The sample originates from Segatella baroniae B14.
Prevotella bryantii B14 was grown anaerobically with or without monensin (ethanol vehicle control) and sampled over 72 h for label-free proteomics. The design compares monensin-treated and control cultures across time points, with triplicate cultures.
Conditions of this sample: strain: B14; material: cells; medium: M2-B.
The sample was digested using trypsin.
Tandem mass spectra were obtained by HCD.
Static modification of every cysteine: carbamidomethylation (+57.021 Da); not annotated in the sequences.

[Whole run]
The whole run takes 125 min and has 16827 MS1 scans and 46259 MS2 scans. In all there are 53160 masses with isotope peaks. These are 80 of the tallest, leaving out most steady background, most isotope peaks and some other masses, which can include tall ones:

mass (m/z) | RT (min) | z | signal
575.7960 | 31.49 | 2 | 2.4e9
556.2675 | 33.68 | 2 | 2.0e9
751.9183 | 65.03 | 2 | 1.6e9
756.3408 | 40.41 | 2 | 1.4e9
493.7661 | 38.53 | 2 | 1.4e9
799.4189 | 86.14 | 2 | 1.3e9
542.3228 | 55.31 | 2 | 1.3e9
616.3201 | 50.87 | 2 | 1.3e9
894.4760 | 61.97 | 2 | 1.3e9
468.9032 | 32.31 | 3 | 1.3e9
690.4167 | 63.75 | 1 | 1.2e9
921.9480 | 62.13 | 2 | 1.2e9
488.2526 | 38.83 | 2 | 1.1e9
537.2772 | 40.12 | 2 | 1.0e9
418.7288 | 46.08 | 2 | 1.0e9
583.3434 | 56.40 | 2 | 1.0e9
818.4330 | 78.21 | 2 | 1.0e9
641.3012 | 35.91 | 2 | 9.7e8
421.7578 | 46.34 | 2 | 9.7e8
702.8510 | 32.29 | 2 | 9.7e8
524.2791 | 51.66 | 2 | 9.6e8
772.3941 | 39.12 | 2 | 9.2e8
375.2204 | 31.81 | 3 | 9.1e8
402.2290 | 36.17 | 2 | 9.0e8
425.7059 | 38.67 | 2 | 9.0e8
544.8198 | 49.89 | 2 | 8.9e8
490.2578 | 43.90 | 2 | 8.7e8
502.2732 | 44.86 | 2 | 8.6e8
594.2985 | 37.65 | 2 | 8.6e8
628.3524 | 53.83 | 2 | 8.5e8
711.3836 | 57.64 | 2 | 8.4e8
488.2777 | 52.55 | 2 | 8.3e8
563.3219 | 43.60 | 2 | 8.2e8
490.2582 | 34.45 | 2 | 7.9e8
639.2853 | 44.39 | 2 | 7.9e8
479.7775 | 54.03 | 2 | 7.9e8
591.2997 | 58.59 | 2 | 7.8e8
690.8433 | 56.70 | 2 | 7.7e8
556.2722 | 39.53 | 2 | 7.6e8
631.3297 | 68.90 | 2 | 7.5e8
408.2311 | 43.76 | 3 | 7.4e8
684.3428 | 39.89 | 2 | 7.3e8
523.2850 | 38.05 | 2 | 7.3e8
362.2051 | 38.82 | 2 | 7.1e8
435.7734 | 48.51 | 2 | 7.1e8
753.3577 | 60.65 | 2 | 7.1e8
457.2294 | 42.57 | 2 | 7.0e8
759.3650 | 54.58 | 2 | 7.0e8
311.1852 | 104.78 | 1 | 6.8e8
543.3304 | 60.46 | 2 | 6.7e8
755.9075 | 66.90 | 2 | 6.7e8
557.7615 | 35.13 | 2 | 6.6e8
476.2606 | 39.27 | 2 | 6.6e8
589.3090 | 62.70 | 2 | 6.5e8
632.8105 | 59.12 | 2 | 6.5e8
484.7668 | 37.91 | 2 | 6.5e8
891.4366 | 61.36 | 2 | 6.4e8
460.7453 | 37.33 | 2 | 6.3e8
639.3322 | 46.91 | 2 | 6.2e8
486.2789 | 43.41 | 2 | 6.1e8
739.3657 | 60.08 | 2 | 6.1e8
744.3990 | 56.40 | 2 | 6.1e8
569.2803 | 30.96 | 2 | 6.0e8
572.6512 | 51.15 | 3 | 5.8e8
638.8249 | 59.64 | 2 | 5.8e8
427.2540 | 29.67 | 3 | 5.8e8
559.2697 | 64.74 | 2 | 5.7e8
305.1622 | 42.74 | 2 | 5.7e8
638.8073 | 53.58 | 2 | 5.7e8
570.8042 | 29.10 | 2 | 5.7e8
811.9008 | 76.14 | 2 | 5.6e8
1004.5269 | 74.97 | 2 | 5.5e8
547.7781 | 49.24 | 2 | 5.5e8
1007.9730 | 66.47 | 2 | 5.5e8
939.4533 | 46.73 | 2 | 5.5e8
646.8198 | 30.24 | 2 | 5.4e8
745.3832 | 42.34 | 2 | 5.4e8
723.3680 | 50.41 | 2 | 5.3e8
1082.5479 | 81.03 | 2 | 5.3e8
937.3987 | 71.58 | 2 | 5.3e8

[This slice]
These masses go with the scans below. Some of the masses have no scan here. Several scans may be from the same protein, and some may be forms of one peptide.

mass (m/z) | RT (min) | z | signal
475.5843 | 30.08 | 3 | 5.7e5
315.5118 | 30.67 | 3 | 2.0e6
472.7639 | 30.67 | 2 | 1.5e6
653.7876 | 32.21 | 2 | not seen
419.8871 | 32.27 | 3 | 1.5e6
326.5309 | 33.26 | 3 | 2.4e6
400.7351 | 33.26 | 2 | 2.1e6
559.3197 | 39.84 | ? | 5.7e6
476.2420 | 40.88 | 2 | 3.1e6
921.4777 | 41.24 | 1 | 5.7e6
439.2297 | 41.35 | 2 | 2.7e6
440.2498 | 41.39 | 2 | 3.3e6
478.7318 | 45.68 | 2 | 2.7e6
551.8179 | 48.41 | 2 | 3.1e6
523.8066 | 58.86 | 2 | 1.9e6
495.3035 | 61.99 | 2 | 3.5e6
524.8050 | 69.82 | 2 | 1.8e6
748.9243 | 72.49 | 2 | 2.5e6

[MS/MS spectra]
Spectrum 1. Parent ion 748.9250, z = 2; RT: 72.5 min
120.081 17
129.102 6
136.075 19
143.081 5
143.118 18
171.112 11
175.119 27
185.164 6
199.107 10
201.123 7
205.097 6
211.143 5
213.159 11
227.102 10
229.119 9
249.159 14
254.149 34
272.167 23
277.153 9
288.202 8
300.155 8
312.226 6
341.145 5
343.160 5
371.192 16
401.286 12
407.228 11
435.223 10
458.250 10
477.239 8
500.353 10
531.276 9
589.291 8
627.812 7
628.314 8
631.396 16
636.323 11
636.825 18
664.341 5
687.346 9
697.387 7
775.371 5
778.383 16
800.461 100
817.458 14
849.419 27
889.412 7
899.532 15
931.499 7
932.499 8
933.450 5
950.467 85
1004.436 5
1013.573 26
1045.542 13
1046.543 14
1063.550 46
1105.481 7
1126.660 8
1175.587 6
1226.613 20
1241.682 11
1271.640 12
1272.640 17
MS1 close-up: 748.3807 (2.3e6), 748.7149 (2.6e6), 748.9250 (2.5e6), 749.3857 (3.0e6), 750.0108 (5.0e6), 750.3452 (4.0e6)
Call: AAIDLNVPLITNSR, near certain
Source protein: Carbamoyl-phosphate synthase, large subunit (carB, D8DWH5, Segatella baroniae)
Ion assignments: 143.081 is b2 | 175.119 is y1 | 300.155 is internal-AID | 343.160 is internal-DLN | 371.192 is b4 | 477.239 is y4 | 697.387 is b7 | 800.461 is y7 | 899.532 is y8 | 1013.573 is y9 | 1126.660 is y10 | 1241.682 is y11
Further peaks fit a co-eluting peptide: GIIDSEVGVTPENNGEMVILR (3+), giving 171.112 is b2 | 288.202 is y2 | 401.286 is y3 | 500.353 is y4 | 631.396 is y5 | 817.458 is y7 | 931.499 is y8 | 1045.542 is y9 | 1271.640 is y11

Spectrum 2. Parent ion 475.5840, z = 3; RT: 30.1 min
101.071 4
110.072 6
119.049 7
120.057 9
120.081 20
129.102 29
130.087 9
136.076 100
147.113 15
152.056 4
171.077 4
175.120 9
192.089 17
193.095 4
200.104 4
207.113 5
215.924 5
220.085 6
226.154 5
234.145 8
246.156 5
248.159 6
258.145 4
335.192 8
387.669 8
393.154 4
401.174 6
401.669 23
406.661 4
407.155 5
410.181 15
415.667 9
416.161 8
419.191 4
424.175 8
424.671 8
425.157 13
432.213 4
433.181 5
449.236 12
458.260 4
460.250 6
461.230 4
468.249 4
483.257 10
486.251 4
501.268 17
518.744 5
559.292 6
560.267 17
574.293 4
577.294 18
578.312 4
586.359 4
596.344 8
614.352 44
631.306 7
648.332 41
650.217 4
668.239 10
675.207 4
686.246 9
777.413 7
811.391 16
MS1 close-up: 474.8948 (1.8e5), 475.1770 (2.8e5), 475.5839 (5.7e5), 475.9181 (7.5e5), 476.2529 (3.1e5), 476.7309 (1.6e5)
Call: KPSTSLYAQNTSK, near certain
Source protein: Outer membrane protein beta-barrel domain-containing protein (PBR_0920, D8DVC0, Segatella baroniae)
Ion assignments: 101.071 is imm. Q | 129.102 is y1-H2O | 130.087 is y1-NH3 | 136.076 is imm. Y | 147.113 is y1 | 200.104 is internal-AQ | 226.154 is b2 | 234.145 is y2 | 335.192 is y3 | 432.213 is y4-NH3 | 449.236 is y4 | 483.257 is b5-H2O | 501.268 is b5 | 560.267 is y5-NH3 | 577.294 is y5 | 586.359 is a6 | 596.344 is b6-H2O | 614.352 is b6 | 631.306 is y6-NH3 | 648.332 is y6 | 777.413 is b7 | 811.391 is y7

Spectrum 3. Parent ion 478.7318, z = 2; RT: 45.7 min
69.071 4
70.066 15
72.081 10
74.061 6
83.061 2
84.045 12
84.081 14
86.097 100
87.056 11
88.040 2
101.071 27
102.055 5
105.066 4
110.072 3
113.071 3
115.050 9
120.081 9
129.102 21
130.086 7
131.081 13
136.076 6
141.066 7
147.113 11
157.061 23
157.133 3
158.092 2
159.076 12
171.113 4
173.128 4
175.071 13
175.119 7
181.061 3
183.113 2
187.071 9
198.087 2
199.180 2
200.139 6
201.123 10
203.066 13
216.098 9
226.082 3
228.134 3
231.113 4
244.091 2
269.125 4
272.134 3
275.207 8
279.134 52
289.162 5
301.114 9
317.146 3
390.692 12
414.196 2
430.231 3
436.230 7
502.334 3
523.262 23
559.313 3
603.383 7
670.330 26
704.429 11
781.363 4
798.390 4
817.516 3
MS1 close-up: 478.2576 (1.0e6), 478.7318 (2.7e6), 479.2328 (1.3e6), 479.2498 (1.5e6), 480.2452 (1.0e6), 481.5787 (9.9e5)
Call: ASQFSFNR, near certain
Source protein: Carbamoyl-phosphate synthase, large subunit (carB, D8DWH5, Segatella baroniae)
Ion assignments: 84.045 is imm. Q-NH3 | 87.056 is imm. N | 101.071 is imm. Q | 120.081 is imm. F | 131.081 is a2 | 141.066 is b2-H2O | 158.092 is y1-NH3 | 159.076 is b2 | 175.119 is y1 | 269.125 is b3-H2O | 272.134 is y2-NH3 | 289.162 is y2 | 390.692 is y6-H2O++ | 436.230 is y3 | 523.262 is y4 | 670.330 is y5 | 781.363 is y6-NH3 | 798.390 is y6
Further peaks fit a co-eluting peptide: SDIGENLTTNIKK (3+), giving 147.113 is y1 | 203.066 is b2 | 275.207 is y2 | 502.334 is y4 | 603.383 is y5 | 704.429 is y6 | 817.516 is y7

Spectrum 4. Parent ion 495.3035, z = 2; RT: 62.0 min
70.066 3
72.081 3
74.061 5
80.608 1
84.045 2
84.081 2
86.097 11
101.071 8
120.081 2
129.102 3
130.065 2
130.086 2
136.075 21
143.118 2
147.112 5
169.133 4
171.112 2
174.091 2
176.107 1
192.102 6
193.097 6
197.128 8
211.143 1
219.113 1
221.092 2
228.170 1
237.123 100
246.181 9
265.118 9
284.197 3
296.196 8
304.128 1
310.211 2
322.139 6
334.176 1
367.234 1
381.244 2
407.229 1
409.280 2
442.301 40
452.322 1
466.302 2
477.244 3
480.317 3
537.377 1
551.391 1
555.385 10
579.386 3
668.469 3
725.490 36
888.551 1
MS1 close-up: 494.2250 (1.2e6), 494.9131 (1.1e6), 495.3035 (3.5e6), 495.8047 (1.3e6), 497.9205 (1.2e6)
Call: TYGILPVVK, near certain
Source protein: Carbamoyl-phosphate synthase, large subunit (carB, D8DWH5, Segatella baroniae)
Ion assignments: 70.066 is imm. P | 72.081 is imm. V | 74.061 is a1 | 84.081 is imm. K-NH3 | 86.097 is imm. L/I | 129.102 is y1-H2O | 130.086 is y1-NH3 | 136.075 is imm. Y | 143.118 is internal-GI-CO | 147.112 is y1 | 169.133 is internal-PV-CO | 171.112 is internal-GI | 193.097 is internal-YG-CO | 197.128 is internal-PV | 211.143 is internal-LP | 221.092 is internal-YG | 228.170 is y2-H2O | 237.123 is a2 | 246.181 is y2 | 265.118 is b2 | 284.197 is internal-GIL | 296.196 is internal-PVV | 304.128 is b3-H2O | 310.211 is internal-LPV | 322.139 is b3 | 334.176 is internal-YGI | 409.280 is internal-LPVV | 442.301 is y4 | 555.385 is y5 | 668.469 is y6 | 725.490 is y7 | 888.551 is y8

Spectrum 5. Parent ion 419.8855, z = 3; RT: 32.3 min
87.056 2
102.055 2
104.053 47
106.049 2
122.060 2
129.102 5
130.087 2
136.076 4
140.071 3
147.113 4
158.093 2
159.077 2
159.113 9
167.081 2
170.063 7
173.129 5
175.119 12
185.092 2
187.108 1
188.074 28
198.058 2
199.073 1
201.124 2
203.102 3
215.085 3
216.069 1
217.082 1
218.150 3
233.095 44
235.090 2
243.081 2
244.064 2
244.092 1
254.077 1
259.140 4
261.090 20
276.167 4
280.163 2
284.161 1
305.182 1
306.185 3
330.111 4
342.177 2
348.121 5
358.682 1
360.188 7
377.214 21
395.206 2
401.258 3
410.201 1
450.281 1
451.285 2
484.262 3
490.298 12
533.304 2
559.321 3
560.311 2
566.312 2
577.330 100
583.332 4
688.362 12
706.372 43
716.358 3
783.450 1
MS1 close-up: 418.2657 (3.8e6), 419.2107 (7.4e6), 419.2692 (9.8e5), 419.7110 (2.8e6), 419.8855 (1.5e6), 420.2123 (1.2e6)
Call: SVSSNSIVHTAR, very likely
Source protein: Outer membrane protein beta-barrel domain-containing protein (PBR_0920, D8DVC0, Segatella baroniae)
Ion assignments: 87.056 is imm. N | 158.093 is y1-NH3 | 159.113 is a2 | 175.119 is y1 | 187.108 is b2 | 484.262 is y4 | 566.312 is y5-NH3 | 583.332 is y5 | 783.450 is y7
Further peaks fit a co-eluting peptide: MESITTR (2+), giving 261.090 is b2 | 276.167 is y2 | 348.121 is b3 | 377.214 is y3 | 490.298 is y4 | 577.330 is y5 | 706.372 is y6

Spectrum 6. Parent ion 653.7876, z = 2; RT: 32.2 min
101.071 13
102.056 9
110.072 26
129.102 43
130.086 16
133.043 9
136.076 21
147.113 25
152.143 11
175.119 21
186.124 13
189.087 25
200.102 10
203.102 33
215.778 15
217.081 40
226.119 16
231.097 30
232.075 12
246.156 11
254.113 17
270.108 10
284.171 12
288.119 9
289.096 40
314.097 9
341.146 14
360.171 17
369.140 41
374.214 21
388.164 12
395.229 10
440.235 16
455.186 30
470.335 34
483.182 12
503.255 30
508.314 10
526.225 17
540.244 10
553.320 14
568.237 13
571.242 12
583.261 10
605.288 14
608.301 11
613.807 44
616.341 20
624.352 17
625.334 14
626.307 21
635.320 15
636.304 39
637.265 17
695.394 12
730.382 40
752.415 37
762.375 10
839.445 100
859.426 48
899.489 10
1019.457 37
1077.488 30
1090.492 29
Call: SEACENIEQAR, near certain
Source protein: Carbamoyl-phosphate synthase, large subunit (carB, D8DWH5, Segatella baroniae)
Ion assignments: 101.071 is imm. Q | 102.056 is imm. E | 133.043 is imm. C(cam) | 175.119 is y1 | 189.087 is a2 | 217.081 is b2 | 246.156 is y2 | 270.108 is b3-H2O | 288.119 is b3 | 374.214 is y3 | 503.255 is y4 | 616.341 is y5 | 730.382 is y6 | 859.426 is y7 | 1019.457 is y8 | 1090.492 is y9

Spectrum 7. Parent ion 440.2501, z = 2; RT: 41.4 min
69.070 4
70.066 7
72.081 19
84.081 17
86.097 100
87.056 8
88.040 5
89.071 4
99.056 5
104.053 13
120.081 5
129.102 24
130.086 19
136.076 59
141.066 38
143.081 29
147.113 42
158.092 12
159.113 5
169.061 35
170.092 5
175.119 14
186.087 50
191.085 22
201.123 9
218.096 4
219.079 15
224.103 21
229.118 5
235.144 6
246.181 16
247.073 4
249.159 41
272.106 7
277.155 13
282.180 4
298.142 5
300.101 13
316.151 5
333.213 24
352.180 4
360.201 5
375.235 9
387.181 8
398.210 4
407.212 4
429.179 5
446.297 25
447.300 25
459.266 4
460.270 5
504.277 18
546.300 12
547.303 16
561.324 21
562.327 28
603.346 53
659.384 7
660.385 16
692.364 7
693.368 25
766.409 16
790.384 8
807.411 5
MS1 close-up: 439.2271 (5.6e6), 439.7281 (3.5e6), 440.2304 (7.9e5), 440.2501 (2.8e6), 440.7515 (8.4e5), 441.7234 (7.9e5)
Call: IYVETVR, near certain
Source protein: Carbamoyl-phosphate synthase, large subunit (carB, D8DWH5, Segatella baroniae)
Ion assignments: 72.081 is imm. V | 86.097 is imm. L/I | 136.076 is imm. Y | 158.092 is y1-NH3 | 175.119 is y1 | 249.159 is a2 | 277.155 is b2 | 375.235 is y3 | 504.277 is y4 | 603.346 is y5 | 766.409 is y6
Further peaks fit a co-eluting peptide: ANMDLSVK (2+), giving 147.113 is y1 | 186.087 is b2 | 246.181 is y2 | 333.213 is y3 | 446.297 is y4 | 561.324 is y5 | 692.364 is y6

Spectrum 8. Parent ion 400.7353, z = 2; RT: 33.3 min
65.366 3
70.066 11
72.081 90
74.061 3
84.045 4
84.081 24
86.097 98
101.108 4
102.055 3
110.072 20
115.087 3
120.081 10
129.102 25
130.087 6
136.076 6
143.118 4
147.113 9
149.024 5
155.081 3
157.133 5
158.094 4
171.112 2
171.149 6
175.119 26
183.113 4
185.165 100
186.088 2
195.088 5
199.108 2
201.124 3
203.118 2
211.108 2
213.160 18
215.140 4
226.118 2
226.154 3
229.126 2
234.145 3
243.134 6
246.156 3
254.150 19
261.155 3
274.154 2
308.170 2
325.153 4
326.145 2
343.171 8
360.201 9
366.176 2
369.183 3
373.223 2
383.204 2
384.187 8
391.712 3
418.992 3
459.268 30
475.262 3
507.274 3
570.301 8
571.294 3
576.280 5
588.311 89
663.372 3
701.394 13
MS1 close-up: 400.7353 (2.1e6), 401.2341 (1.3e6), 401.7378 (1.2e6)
Call: VIEVNAR, near certain
Source protein: Carbamoyl-phosphate synthase, large subunit (carB, D8DWH5, Segatella baroniae)
Ion assignments: 72.081 is imm. V | 84.045 is imm. E-H2O | 86.097 is imm. L/I | 102.055 is imm. E | 158.094 is y1-NH3 | 175.119 is y1 | 185.165 is a2 | 186.088 is internal-NA | 213.160 is b2 | 215.140 is internal-IE-CO | 243.134 is internal-IE | 246.156 is y2 | 343.171 is y3-NH3 | 360.201 is y3 | 459.268 is y4 | 570.301 is y5-H2O | 588.311 is y5 | 701.394 is y6

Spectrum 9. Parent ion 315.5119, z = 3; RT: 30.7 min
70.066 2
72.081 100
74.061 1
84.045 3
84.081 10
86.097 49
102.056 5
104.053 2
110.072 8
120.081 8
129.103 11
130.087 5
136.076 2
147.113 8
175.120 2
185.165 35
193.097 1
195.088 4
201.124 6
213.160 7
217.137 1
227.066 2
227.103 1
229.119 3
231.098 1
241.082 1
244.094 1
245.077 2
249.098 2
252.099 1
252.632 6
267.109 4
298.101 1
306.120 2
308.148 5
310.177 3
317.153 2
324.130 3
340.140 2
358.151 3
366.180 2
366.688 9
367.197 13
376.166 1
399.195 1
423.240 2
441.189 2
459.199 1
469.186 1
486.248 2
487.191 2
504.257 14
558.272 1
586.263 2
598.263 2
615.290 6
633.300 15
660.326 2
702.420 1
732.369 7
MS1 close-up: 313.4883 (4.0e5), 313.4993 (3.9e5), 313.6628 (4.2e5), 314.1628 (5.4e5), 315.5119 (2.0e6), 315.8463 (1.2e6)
Call: VLVEHGYK, near certain
Source protein: Carbamoyl-phosphate synthase, large subunit (carB, D8DWH5, Segatella baroniae)
Ion assignments: 72.081 is imm. V | 74.061 is y1++ | 84.045 is imm. E-H2O | 84.081 is imm. K-NH3 | 86.097 is imm. L/I | 102.056 is imm. E | 110.072 is imm. H | 129.103 is y1-H2O | 130.087 is y1-NH3 | 136.076 is imm. Y | 147.113 is y1 | 185.165 is a2 | 195.088 is internal-HG | 201.124 is internal-VE-CO | 213.160 is b2 | 229.119 is internal-VE | 249.098 is internal-EH-H2O | 252.632 is y4++ | 267.109 is internal-EH | 306.120 is internal-EHG-H2O | 308.148 is y5-H2O++ | 310.177 is y2 | 317.153 is y5++ | 324.130 is internal-EHG | 358.151 is internal-HGY | 366.180 is internal-VEH | 366.688 is y6++ | 367.197 is y3 | 486.248 is y4-H2O | 487.191 is internal-EHGY | 504.257 is y4 | 615.290 is y5-H2O | 633.300 is y5 | 732.369 is y6

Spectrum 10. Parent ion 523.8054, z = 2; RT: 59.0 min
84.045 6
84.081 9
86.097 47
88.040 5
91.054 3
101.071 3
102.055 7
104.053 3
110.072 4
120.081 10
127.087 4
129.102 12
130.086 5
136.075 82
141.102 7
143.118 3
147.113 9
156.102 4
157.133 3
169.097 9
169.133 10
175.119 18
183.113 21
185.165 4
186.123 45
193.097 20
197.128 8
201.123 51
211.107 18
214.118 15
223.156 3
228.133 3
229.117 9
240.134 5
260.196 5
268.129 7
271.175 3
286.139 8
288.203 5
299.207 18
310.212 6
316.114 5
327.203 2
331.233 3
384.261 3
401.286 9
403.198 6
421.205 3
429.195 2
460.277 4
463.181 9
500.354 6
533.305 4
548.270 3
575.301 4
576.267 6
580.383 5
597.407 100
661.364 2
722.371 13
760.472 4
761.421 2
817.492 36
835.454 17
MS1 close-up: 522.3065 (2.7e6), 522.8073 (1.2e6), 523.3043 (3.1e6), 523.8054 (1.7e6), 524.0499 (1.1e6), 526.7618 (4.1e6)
Call: EVGYPVIIR as its M+1 isotope, near certain
Source protein: Carbamoyl-phosphate synthase, large subunit (carB, D8DWH5, Segatella baroniae)
Ion assignments: 84.045 is imm. E-H2O | 86.097 is imm. L/I | 102.055 is a1 | 136.075 is imm. Y | 169.133 is internal-PV-CO | 175.119 is y1 | 197.128 is internal-PV | 201.123 is a2 | 211.107 is b2-H2O | 229.117 is b2 | 268.129 is b3-H2O | 271.175 is y2-NH3 | 286.139 is b3 | 288.203 is y2 | 299.207 is y5++ | 310.212 is internal-PVI | 384.261 is y3-NH3 | 401.286 is y3 | 500.354 is y4 | 580.383 is y5-NH3 | 597.407 is y5 | 760.472 is y6 | 817.492 is y7

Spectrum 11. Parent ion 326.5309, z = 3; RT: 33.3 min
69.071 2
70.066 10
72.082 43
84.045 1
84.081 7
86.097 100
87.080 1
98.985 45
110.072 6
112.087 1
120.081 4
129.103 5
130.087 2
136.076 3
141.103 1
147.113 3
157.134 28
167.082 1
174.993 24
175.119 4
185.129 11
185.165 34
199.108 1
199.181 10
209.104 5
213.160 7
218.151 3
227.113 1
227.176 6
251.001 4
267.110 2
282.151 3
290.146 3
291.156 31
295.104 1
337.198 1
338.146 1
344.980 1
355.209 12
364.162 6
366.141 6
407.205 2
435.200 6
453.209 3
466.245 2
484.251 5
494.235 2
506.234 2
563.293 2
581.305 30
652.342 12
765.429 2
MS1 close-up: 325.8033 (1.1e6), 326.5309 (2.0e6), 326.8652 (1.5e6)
Call: VILAPEHAK, near certain
Source protein: Uncharacterized protein (PBR_1158, D8E066, Segatella baroniae)
Ion assignments: 70.066 is imm. P | 72.082 is imm. V | 84.045 is imm. E-H2O | 84.081 is imm. K-NH3 | 86.097 is imm. L/I | 110.072 is imm. H | 129.103 is y1-H2O | 130.087 is y1-NH3 | 147.113 is y1 | 157.134 is internal-LA-CO | 185.129 is internal-LA | 185.165 is a2 | 199.181 is internal-IL-CO | 209.104 is internal-HA | 213.160 is b2 | 218.151 is y2 | 227.176 is internal-IL | 267.110 is internal-EH | 282.151 is y5-H2O++ | 291.156 is y5++ | 337.198 is y3-H2O | 338.146 is internal-EHA | 355.209 is y3 | 364.162 is internal-PEH | 435.200 is internal-APEH | 466.245 is y4-H2O | 484.251 is y4 | 563.293 is y5-H2O | 581.305 is y5 | 652.342 is y6 | 765.429 is y7

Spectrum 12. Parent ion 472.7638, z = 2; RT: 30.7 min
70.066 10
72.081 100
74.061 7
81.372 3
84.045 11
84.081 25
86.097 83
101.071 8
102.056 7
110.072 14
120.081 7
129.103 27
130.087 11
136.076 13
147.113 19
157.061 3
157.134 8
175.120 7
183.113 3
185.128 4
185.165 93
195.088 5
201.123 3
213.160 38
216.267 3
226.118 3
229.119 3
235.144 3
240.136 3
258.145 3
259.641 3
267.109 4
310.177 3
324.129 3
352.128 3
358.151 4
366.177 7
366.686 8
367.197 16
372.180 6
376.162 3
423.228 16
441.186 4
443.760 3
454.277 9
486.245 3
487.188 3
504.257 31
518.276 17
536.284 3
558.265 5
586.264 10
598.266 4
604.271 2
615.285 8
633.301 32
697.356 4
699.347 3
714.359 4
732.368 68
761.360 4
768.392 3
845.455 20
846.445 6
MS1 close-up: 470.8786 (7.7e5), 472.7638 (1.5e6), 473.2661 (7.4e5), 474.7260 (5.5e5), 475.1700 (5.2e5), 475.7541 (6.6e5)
The same neutral mass as scan 9, at another charge and at about the same time. Shared peaks include scan 9's b2, y1, y2, y3, y4, y5, y6 and y6++.
Call: VLVEHGYK, near certain
Source protein: Carbamoyl-phosphate synthase, large subunit (carB, D8DWH5, Segatella baroniae)
Ion assignments: 72.081 is imm. V | 84.045 is imm. E-H2O | 84.081 is imm. K-NH3 | 86.097 is imm. L/I | 102.056 is imm. E | 110.072 is imm. H | 129.103 is y1-H2O | 130.087 is y1-NH3 | 136.076 is imm. Y | 147.113 is y1 | 185.165 is a2 | 195.088 is internal-HG | 201.123 is internal-VE-CO | 213.160 is b2 | 229.119 is internal-VE | 267.109 is internal-EH | 310.177 is y2 | 324.129 is internal-EHG | 358.151 is internal-HGY | 366.177 is internal-VEH | 366.686 is y6++ | 367.197 is y3 | 423.228 is y7++ | 486.245 is y4-H2O | 504.257 is y4 | 615.285 is y5-H2O | 633.301 is y5 | 714.359 is y6-H2O | 732.368 is y6 | 845.455 is y7

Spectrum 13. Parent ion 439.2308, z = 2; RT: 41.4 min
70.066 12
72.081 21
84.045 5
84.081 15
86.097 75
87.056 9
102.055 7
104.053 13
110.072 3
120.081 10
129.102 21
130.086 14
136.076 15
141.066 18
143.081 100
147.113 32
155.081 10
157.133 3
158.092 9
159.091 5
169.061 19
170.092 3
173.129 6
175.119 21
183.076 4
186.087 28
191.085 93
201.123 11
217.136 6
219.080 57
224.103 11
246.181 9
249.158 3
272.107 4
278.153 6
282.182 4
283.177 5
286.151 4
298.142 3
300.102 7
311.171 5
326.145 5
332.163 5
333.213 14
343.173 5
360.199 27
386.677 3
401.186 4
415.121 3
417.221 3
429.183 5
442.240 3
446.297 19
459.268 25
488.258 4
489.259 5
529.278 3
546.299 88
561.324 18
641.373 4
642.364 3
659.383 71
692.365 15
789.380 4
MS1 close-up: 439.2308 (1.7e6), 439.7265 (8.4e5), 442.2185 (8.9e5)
Call: SMLSVGQR, near certain
Source protein: Carbamoyl-phosphate synthase, large subunit (carB, D8DWH5, Segatella baroniae)
Ion assignments: 72.081 is imm. V | 84.045 is imm. Q-NH3 | 86.097 is imm. L/I | 104.053 is imm. M | 158.092 is y1-NH3 | 173.129 is internal-LS-CO | 175.119 is y1 | 191.085 is a2 | 201.123 is internal-LS | 219.080 is b2 | 286.151 is y2-NH3 | 332.163 is b3 | 343.173 is y3-NH3 | 360.199 is y3 | 401.186 is b4-H2O | 442.240 is y4-NH3 | 459.268 is y4 | 529.278 is y5-NH3 | 546.299 is y5 | 641.373 is y6-H2O | 659.383 is y6
Further peaks fit a co-eluting peptide: ANMDLSVK (2+), giving 147.113 is y1 | 186.087 is b2 | 246.181 is y2 | 333.213 is y3 | 446.297 is y4 | 561.324 is y5 | 692.365 is y6

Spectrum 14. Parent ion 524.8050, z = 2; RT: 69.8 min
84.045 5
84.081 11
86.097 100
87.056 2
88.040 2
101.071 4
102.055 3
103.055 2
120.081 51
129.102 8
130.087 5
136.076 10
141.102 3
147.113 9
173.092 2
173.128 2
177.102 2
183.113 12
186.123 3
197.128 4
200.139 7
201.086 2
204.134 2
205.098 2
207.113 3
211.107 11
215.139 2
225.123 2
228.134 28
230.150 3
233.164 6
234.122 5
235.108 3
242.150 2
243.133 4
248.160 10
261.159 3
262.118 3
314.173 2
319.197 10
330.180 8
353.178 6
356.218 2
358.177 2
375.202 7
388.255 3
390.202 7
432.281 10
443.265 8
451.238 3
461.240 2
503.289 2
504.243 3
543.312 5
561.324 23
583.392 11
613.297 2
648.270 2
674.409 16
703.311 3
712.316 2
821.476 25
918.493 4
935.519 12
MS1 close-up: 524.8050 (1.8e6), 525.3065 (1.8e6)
Call: INFIELATK, near certain
Source protein: Carbamoyl-phosphate synthase, large subunit (carB, D8DWH5, Segatella baroniae)
Ion assignments: 84.045 is imm. E-H2O | 84.081 is imm. K-NH3 | 86.097 is imm. L/I | 87.056 is imm. N | 102.055 is imm. E | 120.081 is imm. F | 129.102 is y1-H2O | 130.087 is y1-NH3 | 147.113 is y1 | 173.092 is internal-AT | 200.139 is a2 | 211.107 is b2-NH3 | 215.139 is internal-IE-CO | 225.123 is internal-IE-H2O | 228.134 is b2 | 230.150 is y2-H2O | 233.164 is internal-FI-CO | 234.122 is internal-NF-CO | 243.133 is internal-IE | 248.160 is y2 | 261.159 is internal-FI | 262.118 is internal-NF | 314.173 is internal-ELA | 319.197 is y3 | 356.218 is internal-IEL | 358.177 is b3-NH3 | 375.202 is b3 | 390.202 is internal-FIE | 432.281 is y4 | 503.289 is internal-FIEL | 504.243 is internal-NFIE | 543.312 is y5-H2O | 561.324 is y5 | 674.409 is y6 | 821.476 is y7 | 918.493 is y8-NH3 | 935.519 is y8

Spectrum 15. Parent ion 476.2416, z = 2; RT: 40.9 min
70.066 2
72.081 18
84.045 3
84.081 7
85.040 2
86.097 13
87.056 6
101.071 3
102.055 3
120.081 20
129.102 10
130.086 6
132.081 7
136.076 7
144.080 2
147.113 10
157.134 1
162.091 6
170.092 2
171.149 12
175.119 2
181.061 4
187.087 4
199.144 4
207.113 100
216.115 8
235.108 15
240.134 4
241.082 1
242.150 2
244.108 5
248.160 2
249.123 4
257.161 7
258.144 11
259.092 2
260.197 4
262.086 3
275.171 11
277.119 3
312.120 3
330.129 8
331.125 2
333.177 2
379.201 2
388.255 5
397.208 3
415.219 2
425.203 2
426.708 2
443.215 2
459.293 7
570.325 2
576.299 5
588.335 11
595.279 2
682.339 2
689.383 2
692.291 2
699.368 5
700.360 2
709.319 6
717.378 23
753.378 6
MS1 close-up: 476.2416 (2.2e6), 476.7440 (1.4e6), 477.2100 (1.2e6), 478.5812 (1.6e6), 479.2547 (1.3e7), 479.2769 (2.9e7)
Call: SFEEAIQK, near certain
Source protein: Carbamoyl-phosphate synthase, large subunit (carB, D8DWH5, Segatella baroniae)
Ion assignments: 84.045 is imm. E-H2O | 84.081 is imm. K-NH3 | 86.097 is imm. L/I | 101.071 is imm. Q | 102.055 is imm. E | 120.081 is imm. F | 129.102 is y1-H2O | 130.086 is y1-NH3 | 147.113 is y1 | 207.113 is a2 | 235.108 is b2 | 241.082 is internal-EE-H2O | 242.150 is internal-IQ | 249.123 is internal-FE-CO | 257.161 is y2-H2O | 258.144 is y2-NH3 | 259.092 is internal-EE | 275.171 is y2 | 277.119 is internal-FE | 312.120 is internal-EEA-H2O | 330.129 is internal-EEA | 388.255 is y3 | 443.215 is internal-EEAI | 459.293 is y4 | 570.325 is y5-H2O | 588.335 is y5 | 699.368 is y6-H2O | 717.378 is y6

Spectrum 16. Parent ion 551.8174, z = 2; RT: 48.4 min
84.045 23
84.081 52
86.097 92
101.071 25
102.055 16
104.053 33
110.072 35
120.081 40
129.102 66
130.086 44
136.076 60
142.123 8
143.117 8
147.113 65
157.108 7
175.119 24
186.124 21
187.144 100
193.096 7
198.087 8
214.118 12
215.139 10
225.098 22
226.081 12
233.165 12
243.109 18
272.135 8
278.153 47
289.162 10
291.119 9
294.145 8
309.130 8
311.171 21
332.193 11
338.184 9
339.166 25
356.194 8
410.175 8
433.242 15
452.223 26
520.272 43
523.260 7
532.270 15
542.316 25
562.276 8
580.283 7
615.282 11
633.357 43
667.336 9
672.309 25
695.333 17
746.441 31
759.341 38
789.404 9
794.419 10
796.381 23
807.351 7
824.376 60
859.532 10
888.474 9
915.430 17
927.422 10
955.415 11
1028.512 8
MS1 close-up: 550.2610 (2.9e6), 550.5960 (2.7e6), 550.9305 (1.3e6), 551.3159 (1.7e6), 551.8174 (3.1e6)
Call: QNILLSTGGAK as its M+1 isotope, near certain
Source protein: Carbamoyl-phosphate synthase, large subunit (carB, D8DWH5, Segatella baroniae)
Ion assignments: 84.045 is imm. Q-NH3 | 84.081 is imm. K-NH3 | 86.097 is imm. L/I | 101.071 is a1 | 129.102 is y1-H2O | 130.086 is y1-NH3 | 147.113 is y1 | 225.098 is b2-H2O | 226.081 is b2-NH3 | 243.109 is b2 | 332.193 is y4 | 338.184 is b3-H2O | 339.166 is b3-NH3 | 356.194 is b3 | 433.242 is y5 | 520.272 is y6 | 542.316 is parent-H2O++ | 633.357 is y7 | 746.441 is y8 | 859.532 is y9

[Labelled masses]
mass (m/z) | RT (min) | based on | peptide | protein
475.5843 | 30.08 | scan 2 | KPSTSLYAQNTSK | Outer membrane protein beta-barrel domain-containing protein (D8DVC0)
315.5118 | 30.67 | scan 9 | VLVEHGYK | carB
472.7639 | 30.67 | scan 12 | VLVEHGYK | carB
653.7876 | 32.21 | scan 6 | SEACENIEQAR | carB
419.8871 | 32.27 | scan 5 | SVSSNSIVHTAR | Outer membrane protein beta-barrel domain-containing protein (D8DVC0)
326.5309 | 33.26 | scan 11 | VILAPEHAK | Uncharacterized protein (D8E066)
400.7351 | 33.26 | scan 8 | VIEVNAR | carB
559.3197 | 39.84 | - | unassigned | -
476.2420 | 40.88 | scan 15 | SFEEAIQK | carB
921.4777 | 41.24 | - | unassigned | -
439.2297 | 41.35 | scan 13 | SMLSVGQR | carB
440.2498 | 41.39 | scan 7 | IYVETVR | carB
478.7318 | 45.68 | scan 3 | ASQFSFNR | carB
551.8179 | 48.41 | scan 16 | QNILLSTGGAK as its M+1 isotope | carB
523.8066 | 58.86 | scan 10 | EVGYPVIIR as its M+1 isotope | carB
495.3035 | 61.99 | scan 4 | TYGILPVVK | carB
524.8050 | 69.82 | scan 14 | INFIELATK | carB
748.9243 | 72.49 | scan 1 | AAIDLNVPLITNSR | carB

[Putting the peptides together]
- Scans 1, 3, 4, 6, 7, 8, 9, 10, 12, 13, 14, 15 and 16: 12 peptides of Carbamoyl-phosphate synthase, large subunit (carB, D8DWH5, Segatella baroniae). These scans cover residues 145-155, 160-168, 293-299, 385-392, 520-528, 803-809, 861-869, 893-900, 932-939, 943-953, 964-971 and 1037-1050 of its 1075 residues.
- Scans 2 and 5: 2 peptides of Outer membrane protein beta-barrel domain-containing protein (PBR_0920, D8DVC0, Segatella baroniae). These scans cover residues 83-94 and 183-195 of its 446 residues.